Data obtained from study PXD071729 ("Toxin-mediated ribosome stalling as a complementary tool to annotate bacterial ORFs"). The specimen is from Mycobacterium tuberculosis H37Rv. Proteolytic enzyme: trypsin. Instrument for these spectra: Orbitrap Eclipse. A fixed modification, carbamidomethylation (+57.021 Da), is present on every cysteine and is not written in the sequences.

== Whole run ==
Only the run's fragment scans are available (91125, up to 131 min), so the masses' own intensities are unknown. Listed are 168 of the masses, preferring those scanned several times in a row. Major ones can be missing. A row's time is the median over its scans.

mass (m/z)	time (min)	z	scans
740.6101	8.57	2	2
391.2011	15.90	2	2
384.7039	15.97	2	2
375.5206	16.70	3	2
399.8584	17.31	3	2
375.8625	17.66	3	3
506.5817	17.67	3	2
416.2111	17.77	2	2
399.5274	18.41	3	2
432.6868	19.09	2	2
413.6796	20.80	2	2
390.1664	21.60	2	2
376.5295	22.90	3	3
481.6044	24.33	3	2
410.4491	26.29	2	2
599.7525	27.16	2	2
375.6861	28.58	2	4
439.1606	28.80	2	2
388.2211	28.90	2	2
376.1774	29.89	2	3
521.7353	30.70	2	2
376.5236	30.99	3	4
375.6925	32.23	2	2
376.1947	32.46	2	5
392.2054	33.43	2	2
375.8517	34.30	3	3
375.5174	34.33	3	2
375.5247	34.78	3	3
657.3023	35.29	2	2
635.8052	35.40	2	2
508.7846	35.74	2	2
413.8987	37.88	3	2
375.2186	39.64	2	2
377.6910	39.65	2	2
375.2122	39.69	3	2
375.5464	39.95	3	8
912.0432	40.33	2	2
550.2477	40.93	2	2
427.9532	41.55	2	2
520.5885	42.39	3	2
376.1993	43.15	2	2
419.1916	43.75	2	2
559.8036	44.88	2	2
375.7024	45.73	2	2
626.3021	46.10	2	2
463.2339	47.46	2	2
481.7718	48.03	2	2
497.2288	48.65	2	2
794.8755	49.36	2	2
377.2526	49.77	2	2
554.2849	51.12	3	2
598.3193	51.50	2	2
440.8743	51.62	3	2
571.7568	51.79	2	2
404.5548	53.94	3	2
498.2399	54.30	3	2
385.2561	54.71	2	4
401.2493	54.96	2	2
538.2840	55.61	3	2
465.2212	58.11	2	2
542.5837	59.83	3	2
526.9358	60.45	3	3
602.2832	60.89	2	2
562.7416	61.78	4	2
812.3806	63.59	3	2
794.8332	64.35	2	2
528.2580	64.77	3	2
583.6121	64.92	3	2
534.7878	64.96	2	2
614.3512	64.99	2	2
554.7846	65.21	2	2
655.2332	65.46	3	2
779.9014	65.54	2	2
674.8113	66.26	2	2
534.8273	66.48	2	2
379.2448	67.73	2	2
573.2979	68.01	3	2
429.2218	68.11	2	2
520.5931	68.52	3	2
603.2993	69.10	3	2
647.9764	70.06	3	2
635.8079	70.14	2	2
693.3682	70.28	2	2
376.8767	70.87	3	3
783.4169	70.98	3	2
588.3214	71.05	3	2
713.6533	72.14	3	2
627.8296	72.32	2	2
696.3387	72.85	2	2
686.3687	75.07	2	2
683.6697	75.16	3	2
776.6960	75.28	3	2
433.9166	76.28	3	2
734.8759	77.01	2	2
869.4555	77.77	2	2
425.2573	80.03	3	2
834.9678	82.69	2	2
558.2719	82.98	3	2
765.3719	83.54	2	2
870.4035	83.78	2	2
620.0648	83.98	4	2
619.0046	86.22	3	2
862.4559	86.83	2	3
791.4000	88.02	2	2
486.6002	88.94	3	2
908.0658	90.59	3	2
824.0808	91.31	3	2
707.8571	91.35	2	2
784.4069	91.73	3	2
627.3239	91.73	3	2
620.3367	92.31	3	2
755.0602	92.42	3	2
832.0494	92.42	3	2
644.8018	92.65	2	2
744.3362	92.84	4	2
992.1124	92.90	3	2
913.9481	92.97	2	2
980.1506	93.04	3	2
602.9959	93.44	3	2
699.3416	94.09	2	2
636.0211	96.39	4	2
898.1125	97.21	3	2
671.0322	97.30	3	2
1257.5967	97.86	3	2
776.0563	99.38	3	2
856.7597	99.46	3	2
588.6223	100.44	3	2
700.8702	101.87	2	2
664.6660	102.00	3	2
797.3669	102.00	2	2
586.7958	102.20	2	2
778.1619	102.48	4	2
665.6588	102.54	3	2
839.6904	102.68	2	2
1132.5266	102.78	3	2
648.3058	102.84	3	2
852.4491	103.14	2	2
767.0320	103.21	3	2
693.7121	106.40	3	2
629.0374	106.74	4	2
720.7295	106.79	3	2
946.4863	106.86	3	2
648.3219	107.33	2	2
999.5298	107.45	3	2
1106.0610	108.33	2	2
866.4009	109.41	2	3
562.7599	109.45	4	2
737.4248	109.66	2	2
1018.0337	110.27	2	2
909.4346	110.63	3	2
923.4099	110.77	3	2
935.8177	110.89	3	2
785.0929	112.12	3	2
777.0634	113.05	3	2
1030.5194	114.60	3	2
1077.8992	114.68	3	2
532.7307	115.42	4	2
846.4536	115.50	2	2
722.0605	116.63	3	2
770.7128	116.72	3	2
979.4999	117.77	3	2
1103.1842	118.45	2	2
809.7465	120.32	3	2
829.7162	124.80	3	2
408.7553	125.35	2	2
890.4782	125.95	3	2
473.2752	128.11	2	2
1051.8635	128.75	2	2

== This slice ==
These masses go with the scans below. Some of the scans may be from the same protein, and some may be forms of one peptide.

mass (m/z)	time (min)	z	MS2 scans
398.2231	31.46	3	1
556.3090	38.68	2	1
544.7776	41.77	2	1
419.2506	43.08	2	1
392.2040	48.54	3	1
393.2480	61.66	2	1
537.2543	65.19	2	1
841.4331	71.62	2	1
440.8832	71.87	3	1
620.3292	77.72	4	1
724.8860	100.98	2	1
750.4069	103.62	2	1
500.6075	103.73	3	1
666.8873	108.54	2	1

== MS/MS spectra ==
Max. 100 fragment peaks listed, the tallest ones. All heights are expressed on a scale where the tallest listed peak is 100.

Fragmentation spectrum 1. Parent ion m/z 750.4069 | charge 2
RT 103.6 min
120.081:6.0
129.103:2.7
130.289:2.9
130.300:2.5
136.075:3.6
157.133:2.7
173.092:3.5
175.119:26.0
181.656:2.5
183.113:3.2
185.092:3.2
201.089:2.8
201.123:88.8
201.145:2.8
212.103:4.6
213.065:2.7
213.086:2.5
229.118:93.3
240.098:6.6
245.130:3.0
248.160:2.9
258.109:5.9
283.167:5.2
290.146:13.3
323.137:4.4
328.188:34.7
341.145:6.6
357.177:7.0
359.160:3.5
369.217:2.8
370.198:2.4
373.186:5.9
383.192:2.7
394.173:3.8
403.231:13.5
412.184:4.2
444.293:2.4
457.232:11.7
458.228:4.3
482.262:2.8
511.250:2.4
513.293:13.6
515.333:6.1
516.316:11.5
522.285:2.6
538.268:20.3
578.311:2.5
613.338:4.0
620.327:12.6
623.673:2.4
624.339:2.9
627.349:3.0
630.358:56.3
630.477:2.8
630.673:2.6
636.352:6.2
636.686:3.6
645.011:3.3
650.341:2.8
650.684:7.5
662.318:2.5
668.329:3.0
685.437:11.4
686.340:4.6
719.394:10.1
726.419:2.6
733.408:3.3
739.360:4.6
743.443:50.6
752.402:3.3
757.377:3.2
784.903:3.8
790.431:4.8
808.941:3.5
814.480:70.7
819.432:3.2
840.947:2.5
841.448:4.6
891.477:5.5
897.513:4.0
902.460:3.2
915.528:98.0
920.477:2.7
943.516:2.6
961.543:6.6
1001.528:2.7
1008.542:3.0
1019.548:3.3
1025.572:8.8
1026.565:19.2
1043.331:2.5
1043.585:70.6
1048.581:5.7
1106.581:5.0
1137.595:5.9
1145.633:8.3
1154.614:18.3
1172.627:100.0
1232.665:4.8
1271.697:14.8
Match: DLVEQTAINLLDR
Certainty: 0.99
Annotated peaks: 173.092 (int TA), 175.119 (y1), 201.123 (a2), 229.118 (b2), 240.098 (int EQ-H2O), 258.109 (int EQ), 290.146 (y2), 328.188 (b3), 341.145 (int EQT-H2O), 357.177 (int VEQ), 359.160 (int EQT), 403.231 (y3), 457.232 (b4), 458.228 (int VEQT), 513.293 (y9-H2O 2+), 516.316 (y4), 578.311 (y10-NH3 2+), 613.338 (y5-NH3), 627.349 (y11-H2O 2+), 630.358 (y5), 636.352 (y11 2+), 668.329 (b6-H2O), 686.340 (b6), 726.419 (y6-NH3), 739.360 (b7-H2O), 743.443 (y6), 757.377 (b7), 814.480 (y7), 897.513 (y8-H2O), 915.528 (y8), 1025.572 (y9-H2O), 1026.565 (y9-NH3), 1043.585 (y9), 1154.614 (y10-H2O), 1172.627 (y10), 1271.697 (y11)

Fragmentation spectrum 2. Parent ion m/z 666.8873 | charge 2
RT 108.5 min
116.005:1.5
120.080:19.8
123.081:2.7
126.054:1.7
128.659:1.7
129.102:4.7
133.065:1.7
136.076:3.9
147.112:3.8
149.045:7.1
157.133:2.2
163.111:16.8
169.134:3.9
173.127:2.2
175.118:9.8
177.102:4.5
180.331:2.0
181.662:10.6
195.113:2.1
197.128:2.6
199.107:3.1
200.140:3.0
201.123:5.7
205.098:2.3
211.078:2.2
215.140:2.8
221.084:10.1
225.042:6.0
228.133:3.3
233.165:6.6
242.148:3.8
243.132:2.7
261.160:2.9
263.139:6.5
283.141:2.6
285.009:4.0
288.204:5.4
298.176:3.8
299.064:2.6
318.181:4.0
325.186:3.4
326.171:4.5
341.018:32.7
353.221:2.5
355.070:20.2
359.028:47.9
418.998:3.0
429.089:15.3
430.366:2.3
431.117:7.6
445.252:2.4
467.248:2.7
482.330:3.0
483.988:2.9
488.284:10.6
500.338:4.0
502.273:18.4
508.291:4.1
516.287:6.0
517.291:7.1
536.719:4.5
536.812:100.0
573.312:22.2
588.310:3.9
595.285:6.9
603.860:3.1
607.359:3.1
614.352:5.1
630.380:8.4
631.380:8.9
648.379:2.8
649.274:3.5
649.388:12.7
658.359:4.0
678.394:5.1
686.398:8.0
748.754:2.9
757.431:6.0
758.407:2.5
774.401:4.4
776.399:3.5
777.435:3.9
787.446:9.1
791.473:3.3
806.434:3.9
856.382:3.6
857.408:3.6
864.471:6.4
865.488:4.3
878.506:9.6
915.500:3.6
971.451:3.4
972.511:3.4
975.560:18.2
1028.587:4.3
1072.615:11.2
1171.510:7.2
Match: LFPPSLAVVFSR
Certainty: 0.99
Annotated peaks: 120.080 (imm(F)), 175.118 (y1), 233.165 (a2), 261.160 (b2), 298.176 (int PSL), 488.284 (y9 2+), 508.291 (y4), 536.812 (y10 2+), 607.359 (y5), 678.394 (y6), 791.473 (y7), 878.506 (y8), 975.560 (y9), 1072.615 (y10)

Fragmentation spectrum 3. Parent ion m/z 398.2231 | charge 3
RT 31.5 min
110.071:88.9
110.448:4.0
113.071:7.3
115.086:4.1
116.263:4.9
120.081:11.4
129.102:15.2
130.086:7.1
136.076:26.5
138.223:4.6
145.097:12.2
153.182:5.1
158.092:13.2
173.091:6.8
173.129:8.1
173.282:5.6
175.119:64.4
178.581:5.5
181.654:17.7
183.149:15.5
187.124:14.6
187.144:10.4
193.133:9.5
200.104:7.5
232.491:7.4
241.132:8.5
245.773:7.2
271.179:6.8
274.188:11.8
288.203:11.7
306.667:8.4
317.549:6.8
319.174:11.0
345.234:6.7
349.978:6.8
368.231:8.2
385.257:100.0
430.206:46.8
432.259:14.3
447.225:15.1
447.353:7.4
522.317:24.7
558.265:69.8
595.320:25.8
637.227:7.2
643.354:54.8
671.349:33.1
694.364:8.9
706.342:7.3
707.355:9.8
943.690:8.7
Match: TRGDQLHPLR
Certainty: 0.99
Annotated peaks: 110.071 (imm(H)), 158.092 (b3 2+), 175.119 (y1), 193.133 (y3 2+), 241.132 (b2-NH3), 271.179 (y2-NH3), 288.203 (y2), 368.231 (y3-NH3), 385.257 (y3), 430.206 (b4), 522.317 (y4), 558.265 (b5), 643.354 (a6), 671.349 (b6)

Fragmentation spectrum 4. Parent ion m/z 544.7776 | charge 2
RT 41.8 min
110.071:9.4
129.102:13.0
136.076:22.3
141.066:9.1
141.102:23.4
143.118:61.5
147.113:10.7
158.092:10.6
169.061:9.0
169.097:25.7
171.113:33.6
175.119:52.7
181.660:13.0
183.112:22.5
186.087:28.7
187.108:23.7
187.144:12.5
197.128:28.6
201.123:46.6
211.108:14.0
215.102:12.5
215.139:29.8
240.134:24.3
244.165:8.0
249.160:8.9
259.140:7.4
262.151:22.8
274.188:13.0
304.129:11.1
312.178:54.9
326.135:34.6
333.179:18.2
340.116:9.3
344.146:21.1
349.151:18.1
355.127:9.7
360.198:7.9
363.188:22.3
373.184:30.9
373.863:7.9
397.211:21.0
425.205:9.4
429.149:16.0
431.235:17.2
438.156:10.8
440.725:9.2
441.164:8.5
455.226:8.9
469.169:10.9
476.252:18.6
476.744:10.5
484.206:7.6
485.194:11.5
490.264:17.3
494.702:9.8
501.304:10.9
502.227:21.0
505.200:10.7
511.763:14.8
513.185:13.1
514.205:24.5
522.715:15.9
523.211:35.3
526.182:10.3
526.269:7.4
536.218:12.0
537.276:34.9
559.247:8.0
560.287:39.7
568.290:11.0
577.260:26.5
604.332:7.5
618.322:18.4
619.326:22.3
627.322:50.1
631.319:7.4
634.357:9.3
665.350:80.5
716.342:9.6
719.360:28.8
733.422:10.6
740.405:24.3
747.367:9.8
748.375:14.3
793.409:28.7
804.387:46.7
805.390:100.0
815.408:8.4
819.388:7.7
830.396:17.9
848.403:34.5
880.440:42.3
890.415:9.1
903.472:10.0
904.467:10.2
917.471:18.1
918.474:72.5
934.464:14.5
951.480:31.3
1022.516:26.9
Match: ANYLTVDHR
Certainty: 0.90
Annotated peaks: 110.071 (imm(H)), 136.076 (imm(Y)), 158.092 (a2), 169.061 (b2-NH3), 175.119 (y1), 186.087 (b2), 312.178 (y2), 349.151 (b3), 526.269 (y4), 627.322 (y5), 740.405 (y6), 903.472 (y7)
Probably co-isolated: EVDVAPAASGAPHAAGGR, charge 3, m/z 544.94; its peaks: 344.146 (b3), 360.198 (y4), 431.235 (y5), 665.350 (y7), 793.409 (y9), 880.440 (y10), 951.480 (y11), 1022.516 (y12)

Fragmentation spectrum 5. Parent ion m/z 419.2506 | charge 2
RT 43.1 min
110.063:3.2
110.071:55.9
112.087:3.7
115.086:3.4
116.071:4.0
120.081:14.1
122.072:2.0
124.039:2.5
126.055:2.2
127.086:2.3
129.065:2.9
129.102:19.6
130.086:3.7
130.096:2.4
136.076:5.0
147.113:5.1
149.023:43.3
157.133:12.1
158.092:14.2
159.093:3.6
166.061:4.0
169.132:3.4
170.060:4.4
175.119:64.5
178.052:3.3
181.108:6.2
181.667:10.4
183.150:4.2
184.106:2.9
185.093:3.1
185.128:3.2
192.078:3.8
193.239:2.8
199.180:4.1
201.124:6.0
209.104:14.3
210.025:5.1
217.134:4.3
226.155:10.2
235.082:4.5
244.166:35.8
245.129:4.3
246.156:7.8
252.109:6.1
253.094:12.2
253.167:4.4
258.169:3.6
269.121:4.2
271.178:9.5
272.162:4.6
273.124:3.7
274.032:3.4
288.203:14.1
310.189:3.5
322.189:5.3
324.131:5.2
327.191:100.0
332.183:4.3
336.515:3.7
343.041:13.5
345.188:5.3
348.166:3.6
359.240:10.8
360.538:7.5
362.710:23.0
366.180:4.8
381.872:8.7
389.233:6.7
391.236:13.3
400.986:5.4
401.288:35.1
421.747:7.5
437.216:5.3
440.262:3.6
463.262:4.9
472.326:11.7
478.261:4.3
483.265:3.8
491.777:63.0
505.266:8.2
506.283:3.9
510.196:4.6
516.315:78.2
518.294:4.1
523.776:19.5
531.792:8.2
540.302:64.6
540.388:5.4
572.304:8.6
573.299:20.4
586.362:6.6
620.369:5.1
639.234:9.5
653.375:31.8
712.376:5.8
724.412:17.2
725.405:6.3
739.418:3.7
Match: LAHDLLR
Certainty: 0.99
Annotated peaks: 110.071 (imm(H)), 112.087 (imm(R-NH3)), 157.133 (a2), 158.092 (y1-NH3), 175.119 (y1), 181.108 (int AH-CO), 185.128 (b2), 209.104 (int AH), 253.094 (int HD), 271.178 (y2-NH3), 288.203 (y2), 322.189 (b3), 324.131 (int AHD), 327.191 (y5 2+), 362.710 (y6 2+), 366.180 (int HDL), 401.288 (y3), 437.216 (b4), 516.315 (y4), 653.375 (y5), 724.412 (y6)

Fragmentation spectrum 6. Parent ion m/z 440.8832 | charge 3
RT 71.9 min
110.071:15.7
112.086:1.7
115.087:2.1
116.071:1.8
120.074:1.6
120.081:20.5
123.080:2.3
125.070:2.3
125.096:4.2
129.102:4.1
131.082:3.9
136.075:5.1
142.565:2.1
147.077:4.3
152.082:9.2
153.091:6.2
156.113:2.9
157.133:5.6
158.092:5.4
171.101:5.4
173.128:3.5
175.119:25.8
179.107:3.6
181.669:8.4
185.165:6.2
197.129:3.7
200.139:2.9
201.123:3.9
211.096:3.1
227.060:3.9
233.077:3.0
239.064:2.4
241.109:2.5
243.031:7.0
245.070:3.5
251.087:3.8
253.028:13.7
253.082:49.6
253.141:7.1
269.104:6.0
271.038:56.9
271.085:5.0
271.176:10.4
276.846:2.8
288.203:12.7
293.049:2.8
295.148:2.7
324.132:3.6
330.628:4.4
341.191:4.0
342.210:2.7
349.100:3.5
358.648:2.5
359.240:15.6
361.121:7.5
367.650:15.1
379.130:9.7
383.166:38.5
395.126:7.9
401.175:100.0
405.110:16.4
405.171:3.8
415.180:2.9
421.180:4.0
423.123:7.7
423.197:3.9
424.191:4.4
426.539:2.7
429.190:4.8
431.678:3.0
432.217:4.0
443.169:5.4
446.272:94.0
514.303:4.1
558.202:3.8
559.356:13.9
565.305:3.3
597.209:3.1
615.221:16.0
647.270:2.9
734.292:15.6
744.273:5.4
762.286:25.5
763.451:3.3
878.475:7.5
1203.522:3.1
Match: SSMHDGFISALR
Certainty: 0.99
Annotated peaks: 110.071 (imm(H)), 112.086 (imm(R-NH3)), 120.081 (imm(F)), 147.077 (a2), 158.092 (y1-NH3), 175.119 (y1), 271.176 (y2-NH3), 288.203 (y2), 342.210 (y3-NH3), 359.240 (y3), 429.190 (b8-H2O 2+), 443.169 (b4), 446.272 (y4), 558.202 (b5), 559.356 (y5), 597.209 (b6-H2O), 615.221 (b6), 734.292 (a7), 744.273 (b7-H2O), 762.286 (b7), 763.451 (y7), 878.475 (y8)

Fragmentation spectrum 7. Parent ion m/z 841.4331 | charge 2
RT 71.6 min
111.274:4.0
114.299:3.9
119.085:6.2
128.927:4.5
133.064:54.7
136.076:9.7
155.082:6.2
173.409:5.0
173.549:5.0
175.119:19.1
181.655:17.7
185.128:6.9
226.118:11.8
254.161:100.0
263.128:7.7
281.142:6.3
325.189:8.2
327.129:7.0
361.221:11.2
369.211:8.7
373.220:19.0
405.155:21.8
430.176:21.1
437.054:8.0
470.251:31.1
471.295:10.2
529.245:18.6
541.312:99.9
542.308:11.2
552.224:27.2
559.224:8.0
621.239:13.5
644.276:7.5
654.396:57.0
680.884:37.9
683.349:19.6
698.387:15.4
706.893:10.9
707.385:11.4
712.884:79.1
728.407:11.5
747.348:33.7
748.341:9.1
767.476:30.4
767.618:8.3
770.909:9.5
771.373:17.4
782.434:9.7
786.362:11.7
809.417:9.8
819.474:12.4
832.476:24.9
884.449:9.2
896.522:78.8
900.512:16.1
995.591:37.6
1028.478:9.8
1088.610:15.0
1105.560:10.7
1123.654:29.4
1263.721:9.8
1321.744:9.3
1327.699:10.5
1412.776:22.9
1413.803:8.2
Match: AADPGM[Oxidation]QVEILPAPTR
Certainty: 0.99
Annotated peaks: 175.119 (y1), 373.220 (y3), 430.176 (int PGM[Oxidation]Q), 529.245 (int PGM[Oxidation]QV), 541.312 (y5), 559.224 (b6), 654.396 (y6), 680.884 (y13-CH4SO 2+), 712.884 (y13 2+), 767.476 (y7), 896.522 (y8), 995.591 (y9), 1028.478 (b10), 1123.654 (y10), 1327.699 (y12)

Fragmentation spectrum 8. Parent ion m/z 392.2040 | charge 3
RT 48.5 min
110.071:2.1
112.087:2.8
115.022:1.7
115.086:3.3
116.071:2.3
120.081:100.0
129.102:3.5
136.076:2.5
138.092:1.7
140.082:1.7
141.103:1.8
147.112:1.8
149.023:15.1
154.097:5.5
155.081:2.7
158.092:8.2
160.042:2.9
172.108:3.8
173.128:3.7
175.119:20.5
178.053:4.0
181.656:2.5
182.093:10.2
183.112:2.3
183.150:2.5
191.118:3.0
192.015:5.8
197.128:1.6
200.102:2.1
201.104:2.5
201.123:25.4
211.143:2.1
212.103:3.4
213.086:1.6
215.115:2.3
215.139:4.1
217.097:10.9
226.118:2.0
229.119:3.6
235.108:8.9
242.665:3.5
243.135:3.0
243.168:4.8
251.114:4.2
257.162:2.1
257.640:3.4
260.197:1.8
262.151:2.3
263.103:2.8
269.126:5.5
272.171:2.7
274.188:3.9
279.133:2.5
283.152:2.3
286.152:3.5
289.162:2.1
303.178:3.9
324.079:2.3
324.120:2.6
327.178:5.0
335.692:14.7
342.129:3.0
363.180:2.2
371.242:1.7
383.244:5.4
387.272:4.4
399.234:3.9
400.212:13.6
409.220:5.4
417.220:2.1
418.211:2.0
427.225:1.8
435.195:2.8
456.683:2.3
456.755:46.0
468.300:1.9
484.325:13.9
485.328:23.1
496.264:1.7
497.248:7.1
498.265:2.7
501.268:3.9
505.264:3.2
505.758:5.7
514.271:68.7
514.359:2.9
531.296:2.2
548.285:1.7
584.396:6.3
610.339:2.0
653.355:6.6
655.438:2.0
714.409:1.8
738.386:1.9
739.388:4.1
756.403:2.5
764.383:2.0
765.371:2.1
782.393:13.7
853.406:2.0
Match: FDIERPNAGR
Certainty: 0.99
Annotated peaks: 112.087 (imm(R-NH3)), 120.081 (imm(F)), 158.092 (y1-NH3), 175.119 (y1), 201.123 (int DI-CO), 212.103 (int PN), 215.115 (y2-NH3), 215.139 (int IE-CO), 229.119 (int DI), 235.108 (a2), 243.135 (int IE), 257.640 (y5 2+), 263.103 (b2), 286.152 (y3-NH3), 303.178 (y3), 327.178 (y6-NH3 2+), 335.692 (y6 2+), 399.234 (int IER), 400.212 (y7 2+), 417.220 (y4), 456.755 (y8 2+), 497.248 (y5-NH3), 505.264 (y9-H2O 2+), 505.758 (y9-NH3 2+), 514.271 (y5), 653.355 (y6-NH3), 782.393 (y7-NH3)

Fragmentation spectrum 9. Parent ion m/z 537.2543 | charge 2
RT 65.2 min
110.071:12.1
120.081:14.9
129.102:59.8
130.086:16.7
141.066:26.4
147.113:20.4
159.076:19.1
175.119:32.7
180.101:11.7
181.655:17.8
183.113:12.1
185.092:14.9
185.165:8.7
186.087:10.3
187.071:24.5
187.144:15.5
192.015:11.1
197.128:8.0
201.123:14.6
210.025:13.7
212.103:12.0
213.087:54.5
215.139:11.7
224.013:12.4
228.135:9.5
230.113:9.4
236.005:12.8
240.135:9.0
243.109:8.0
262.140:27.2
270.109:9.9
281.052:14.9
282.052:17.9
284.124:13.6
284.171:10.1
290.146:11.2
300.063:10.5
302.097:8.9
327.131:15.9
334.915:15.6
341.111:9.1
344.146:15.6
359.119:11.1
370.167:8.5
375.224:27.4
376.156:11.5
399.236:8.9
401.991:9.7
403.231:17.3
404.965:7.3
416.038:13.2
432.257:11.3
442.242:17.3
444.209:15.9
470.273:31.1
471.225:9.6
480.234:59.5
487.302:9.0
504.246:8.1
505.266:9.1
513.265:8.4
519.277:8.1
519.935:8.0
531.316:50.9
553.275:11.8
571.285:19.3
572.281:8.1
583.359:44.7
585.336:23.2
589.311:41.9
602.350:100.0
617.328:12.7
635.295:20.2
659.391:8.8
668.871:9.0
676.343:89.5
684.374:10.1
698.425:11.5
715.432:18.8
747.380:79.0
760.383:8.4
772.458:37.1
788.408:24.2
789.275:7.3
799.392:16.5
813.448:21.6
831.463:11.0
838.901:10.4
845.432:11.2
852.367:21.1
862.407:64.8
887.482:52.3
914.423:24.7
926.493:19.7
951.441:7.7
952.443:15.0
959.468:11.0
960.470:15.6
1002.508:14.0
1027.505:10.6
Match: GGPDASWLDR
Certainty: 0.99
Annotated peaks: 175.119 (y1), 212.103 (b3), 270.109 (int GPD), 284.124 (int PDA), 290.146 (y2), 327.131 (b4), 403.231 (y3), 471.225 (y8-H2O 2+), 480.234 (y8 2+), 572.281 (y4-NH3), 589.311 (y4), 676.343 (y5), 747.380 (y6), 862.407 (y7), 959.468 (y8)
Probably co-isolated: KAQAAILDDLEGTHK, charge 3, m/z 537.29; its peaks: 147.113 (y1), 284.171 (y2), 399.236 (b4), 442.242 (y4), 470.273 (b5), 571.285 (y5), 583.359 (b6), 684.374 (y6), 799.392 (y7), 914.423 (y8), 926.493 (b9), 1027.505 (y9)

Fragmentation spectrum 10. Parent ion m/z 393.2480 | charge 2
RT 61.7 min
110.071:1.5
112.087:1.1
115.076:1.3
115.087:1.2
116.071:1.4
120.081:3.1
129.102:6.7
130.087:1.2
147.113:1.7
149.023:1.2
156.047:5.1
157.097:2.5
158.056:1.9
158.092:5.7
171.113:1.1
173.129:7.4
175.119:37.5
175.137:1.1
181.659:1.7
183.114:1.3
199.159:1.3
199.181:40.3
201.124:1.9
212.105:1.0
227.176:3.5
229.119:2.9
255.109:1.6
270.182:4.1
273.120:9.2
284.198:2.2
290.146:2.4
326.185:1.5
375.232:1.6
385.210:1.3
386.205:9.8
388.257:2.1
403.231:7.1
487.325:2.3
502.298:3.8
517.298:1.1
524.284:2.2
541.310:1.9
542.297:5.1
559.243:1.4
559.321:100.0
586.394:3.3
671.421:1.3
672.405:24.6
Match: IIGVLDR
Certainty: 0.99
Annotated peaks: 112.087 (imm(R-NH3)), 129.102 (int GV-CO), 157.097 (int GV), 158.092 (y1-NH3), 171.113 (int IG), 175.119 (y1), 199.181 (a2), 201.124 (int LD-CO), 227.176 (b2), 229.119 (int LD), 270.182 (int IGV), 273.120 (y2-NH3), 284.198 (b3), 290.146 (y2), 385.210 (int GVLD), 386.205 (y3-NH3), 403.231 (y3), 502.298 (y4), 541.310 (y5-H2O), 542.297 (y5-NH3), 559.321 (y5), 672.405 (y6)

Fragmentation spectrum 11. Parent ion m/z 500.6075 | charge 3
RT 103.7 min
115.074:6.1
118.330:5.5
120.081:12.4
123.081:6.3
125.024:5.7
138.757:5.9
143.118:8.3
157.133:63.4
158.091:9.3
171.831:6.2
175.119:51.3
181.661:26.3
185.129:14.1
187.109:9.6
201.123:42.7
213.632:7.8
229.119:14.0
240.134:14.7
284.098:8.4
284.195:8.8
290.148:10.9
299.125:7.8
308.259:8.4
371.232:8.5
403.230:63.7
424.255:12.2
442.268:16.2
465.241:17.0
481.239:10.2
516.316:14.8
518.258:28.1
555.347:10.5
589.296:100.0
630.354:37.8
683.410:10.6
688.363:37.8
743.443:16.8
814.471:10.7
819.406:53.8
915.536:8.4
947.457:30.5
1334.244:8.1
The same neutral mass as scan 1, at another charge and at about the same time. Shared peaks include that scan's y1, y2, y3, y4, y5, y6, y7 and y8.
Match: DLVEQTAINLLDR
Certainty: 0.99
Annotated peaks: 158.091 (y1-NH3), 175.119 (y1), 201.123 (a2), 229.119 (b2), 290.148 (y2), 403.230 (y3), 516.316 (y4), 630.354 (y5), 743.443 (y6), 814.471 (y7), 915.536 (y8)
Probably co-isolated: AIVSAIQMVADIDR, charge 3, m/z 501.27; its peaks: 185.129 (b2), 284.195 (b3), 371.232 (b4), 442.268 (b5), 518.258 (y4), 589.296 (y5), 683.410 (b7), 688.363 (y6), 819.406 (y7)

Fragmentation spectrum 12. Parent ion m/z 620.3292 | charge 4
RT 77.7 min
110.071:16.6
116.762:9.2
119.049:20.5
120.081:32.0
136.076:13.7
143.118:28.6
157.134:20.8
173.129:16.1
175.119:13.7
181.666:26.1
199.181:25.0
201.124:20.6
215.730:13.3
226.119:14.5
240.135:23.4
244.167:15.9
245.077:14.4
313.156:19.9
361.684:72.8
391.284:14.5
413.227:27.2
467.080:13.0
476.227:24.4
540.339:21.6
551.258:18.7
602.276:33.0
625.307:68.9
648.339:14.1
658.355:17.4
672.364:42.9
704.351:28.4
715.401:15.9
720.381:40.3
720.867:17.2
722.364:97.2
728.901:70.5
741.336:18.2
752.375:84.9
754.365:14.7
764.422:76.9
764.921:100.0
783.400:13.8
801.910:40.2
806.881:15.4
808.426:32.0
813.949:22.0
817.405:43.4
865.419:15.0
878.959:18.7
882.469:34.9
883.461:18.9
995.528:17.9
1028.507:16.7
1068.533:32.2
Match: GDQLHPLREPSLLAVEPPDHTR isolated at M+1
Certainty: 0.90
Annotated peaks: 110.071 (imm(H)), 175.119 (y1), 313.156 (y5 2+), 361.684 (y6 2+), 413.227 (y3), 551.258 (b5), 625.307 (y5), 672.364 (b12 2+), 704.351 (y6-H2O), 720.381 (b13-NH3 2+), 722.364 (y6), 728.901 (b13 2+), 764.422 (b14 2+), 764.921 (b14 2+ M+1), 813.949 (b15 2+)

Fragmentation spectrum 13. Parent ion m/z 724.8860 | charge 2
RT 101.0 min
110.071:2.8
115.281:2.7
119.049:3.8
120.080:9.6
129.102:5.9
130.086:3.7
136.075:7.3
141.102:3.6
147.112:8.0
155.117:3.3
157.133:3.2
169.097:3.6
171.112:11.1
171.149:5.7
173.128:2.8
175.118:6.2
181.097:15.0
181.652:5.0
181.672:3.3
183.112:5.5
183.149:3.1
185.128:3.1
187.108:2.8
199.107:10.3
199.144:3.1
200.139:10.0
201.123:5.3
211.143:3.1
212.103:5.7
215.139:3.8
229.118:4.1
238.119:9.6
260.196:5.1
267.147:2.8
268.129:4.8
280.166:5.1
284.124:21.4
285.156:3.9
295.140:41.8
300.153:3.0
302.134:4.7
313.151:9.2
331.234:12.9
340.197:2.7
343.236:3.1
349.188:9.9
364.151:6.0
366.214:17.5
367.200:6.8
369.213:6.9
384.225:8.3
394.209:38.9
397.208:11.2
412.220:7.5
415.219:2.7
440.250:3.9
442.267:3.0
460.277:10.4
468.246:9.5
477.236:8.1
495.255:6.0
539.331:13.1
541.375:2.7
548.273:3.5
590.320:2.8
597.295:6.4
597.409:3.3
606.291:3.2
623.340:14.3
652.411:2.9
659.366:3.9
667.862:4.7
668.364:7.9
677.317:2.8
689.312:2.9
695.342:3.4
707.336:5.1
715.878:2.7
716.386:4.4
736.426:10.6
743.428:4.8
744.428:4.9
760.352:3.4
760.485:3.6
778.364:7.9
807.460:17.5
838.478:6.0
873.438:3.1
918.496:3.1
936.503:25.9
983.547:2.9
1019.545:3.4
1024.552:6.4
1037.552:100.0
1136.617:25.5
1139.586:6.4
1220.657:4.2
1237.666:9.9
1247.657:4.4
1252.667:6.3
Match: GGPTVTEALYEALK
Certainty: 0.99
Annotated peaks: 129.102 (y1-H2O), 130.086 (y1-NH3), 136.075 (imm(Y)), 147.112 (y1), 157.133 (int AL-CO), 171.112 (int PT-CO), 173.128 (int TV-CO), 181.097 (int PT-H2O), 183.112 (int TV-H2O), 185.128 (int AL), 199.107 (int PT), 201.123 (int TV), 212.103 (b3), 260.196 (y2), 284.124 (int TEA-H2O), 285.156 (a4), 295.140 (b4-H2O), 302.134 (int TEA), 313.151 (b4), 331.234 (y3), 364.151 (int YEA), 384.225 (a5), 394.209 (b5-H2O), 412.220 (b5), 415.219 (int TEAL), 442.267 (y4-H2O), 460.277 (y4), 477.236 (int EALY), 495.255 (b6-H2O), 623.340 (y5), 667.862 (y12 2+), 695.342 (b8-H2O), 715.878 (p-H2O 2+), 736.426 (y6), 807.460 (y7), 918.496 (y8-H2O), 936.503 (y8), 1019.545 (y9-H2O), 1037.552 (y9), 1136.617 (y10), 1237.666 (y11)

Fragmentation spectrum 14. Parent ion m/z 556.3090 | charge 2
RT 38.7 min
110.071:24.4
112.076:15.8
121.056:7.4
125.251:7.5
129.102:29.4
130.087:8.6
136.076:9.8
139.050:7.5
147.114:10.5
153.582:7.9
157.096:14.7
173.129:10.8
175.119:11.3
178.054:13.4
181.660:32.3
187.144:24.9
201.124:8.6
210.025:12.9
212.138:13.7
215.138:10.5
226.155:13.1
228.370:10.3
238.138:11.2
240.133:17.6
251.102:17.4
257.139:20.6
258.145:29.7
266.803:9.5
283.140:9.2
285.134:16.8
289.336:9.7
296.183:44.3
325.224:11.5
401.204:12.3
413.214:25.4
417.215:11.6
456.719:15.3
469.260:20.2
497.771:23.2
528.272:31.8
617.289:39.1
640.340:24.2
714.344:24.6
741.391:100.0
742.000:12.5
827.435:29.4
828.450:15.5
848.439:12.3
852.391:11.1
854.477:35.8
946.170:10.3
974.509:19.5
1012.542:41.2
Match: VGTLTNLHEK
Certainty: 0.99
Annotated peaks: 110.071 (imm(H)), 129.102 (a2), 130.087 (y1-NH3), 147.114 (y1), 157.096 (b2), 240.133 (b3-H2O), 258.145 (b3), 413.214 (y3), 469.260 (y8-H2O 2+), 497.771 (y9-H2O 2+), 640.340 (y5), 741.391 (y6), 854.477 (y7), 1012.542 (y9)

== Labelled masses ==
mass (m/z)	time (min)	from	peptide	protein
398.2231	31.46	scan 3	TRGDQLHPLR	cyp140
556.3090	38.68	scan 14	VGTLTNLHEK	Conserved protein (O53979)
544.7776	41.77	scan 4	ANYLTVDHR	cyp140
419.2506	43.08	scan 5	LAHDLLR	cyp140
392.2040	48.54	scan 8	FDIERPNAGR	cyp140
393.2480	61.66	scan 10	IIGVLDR	Conserved protein (O53979)
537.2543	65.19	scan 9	GGPDASWLDR	Conserved protein (O53979)
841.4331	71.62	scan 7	AADPGM[Oxidation]QVEILPAPTR	Conserved protein (O53979)
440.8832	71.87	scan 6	SSMHDGFISALR	Conserved protein (O53979)
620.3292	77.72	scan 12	GDQLHPLREPSLLAVEPPDHTR isolated at M+1	cyp140
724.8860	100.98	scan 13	GGPTVTEALYEALK	Conserved protein (I6XGJ1)
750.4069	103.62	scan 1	DLVEQTAINLLDR	cyp140
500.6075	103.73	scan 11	DLVEQTAINLLDR	cyp140
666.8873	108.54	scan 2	LFPPSLAVVFSR	Conserved protein (O53979)

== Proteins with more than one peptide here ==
- Scans 1, 3, 4, 5, 8, 11 and 12: 6 peptides of Putative cytochrome P450 140 (cyp140, P9WPL9). These scans cover residues 59-74, 98-121, 140-152 and 361-370 of its 438 residues.
- Scans 2, 6, 7, 9, 10 and 14: 6 peptides of Conserved protein (Rv1978, O53979). These scans cover residues 17-26, 49-65, 212-223 and 236-263 of its 282 residues.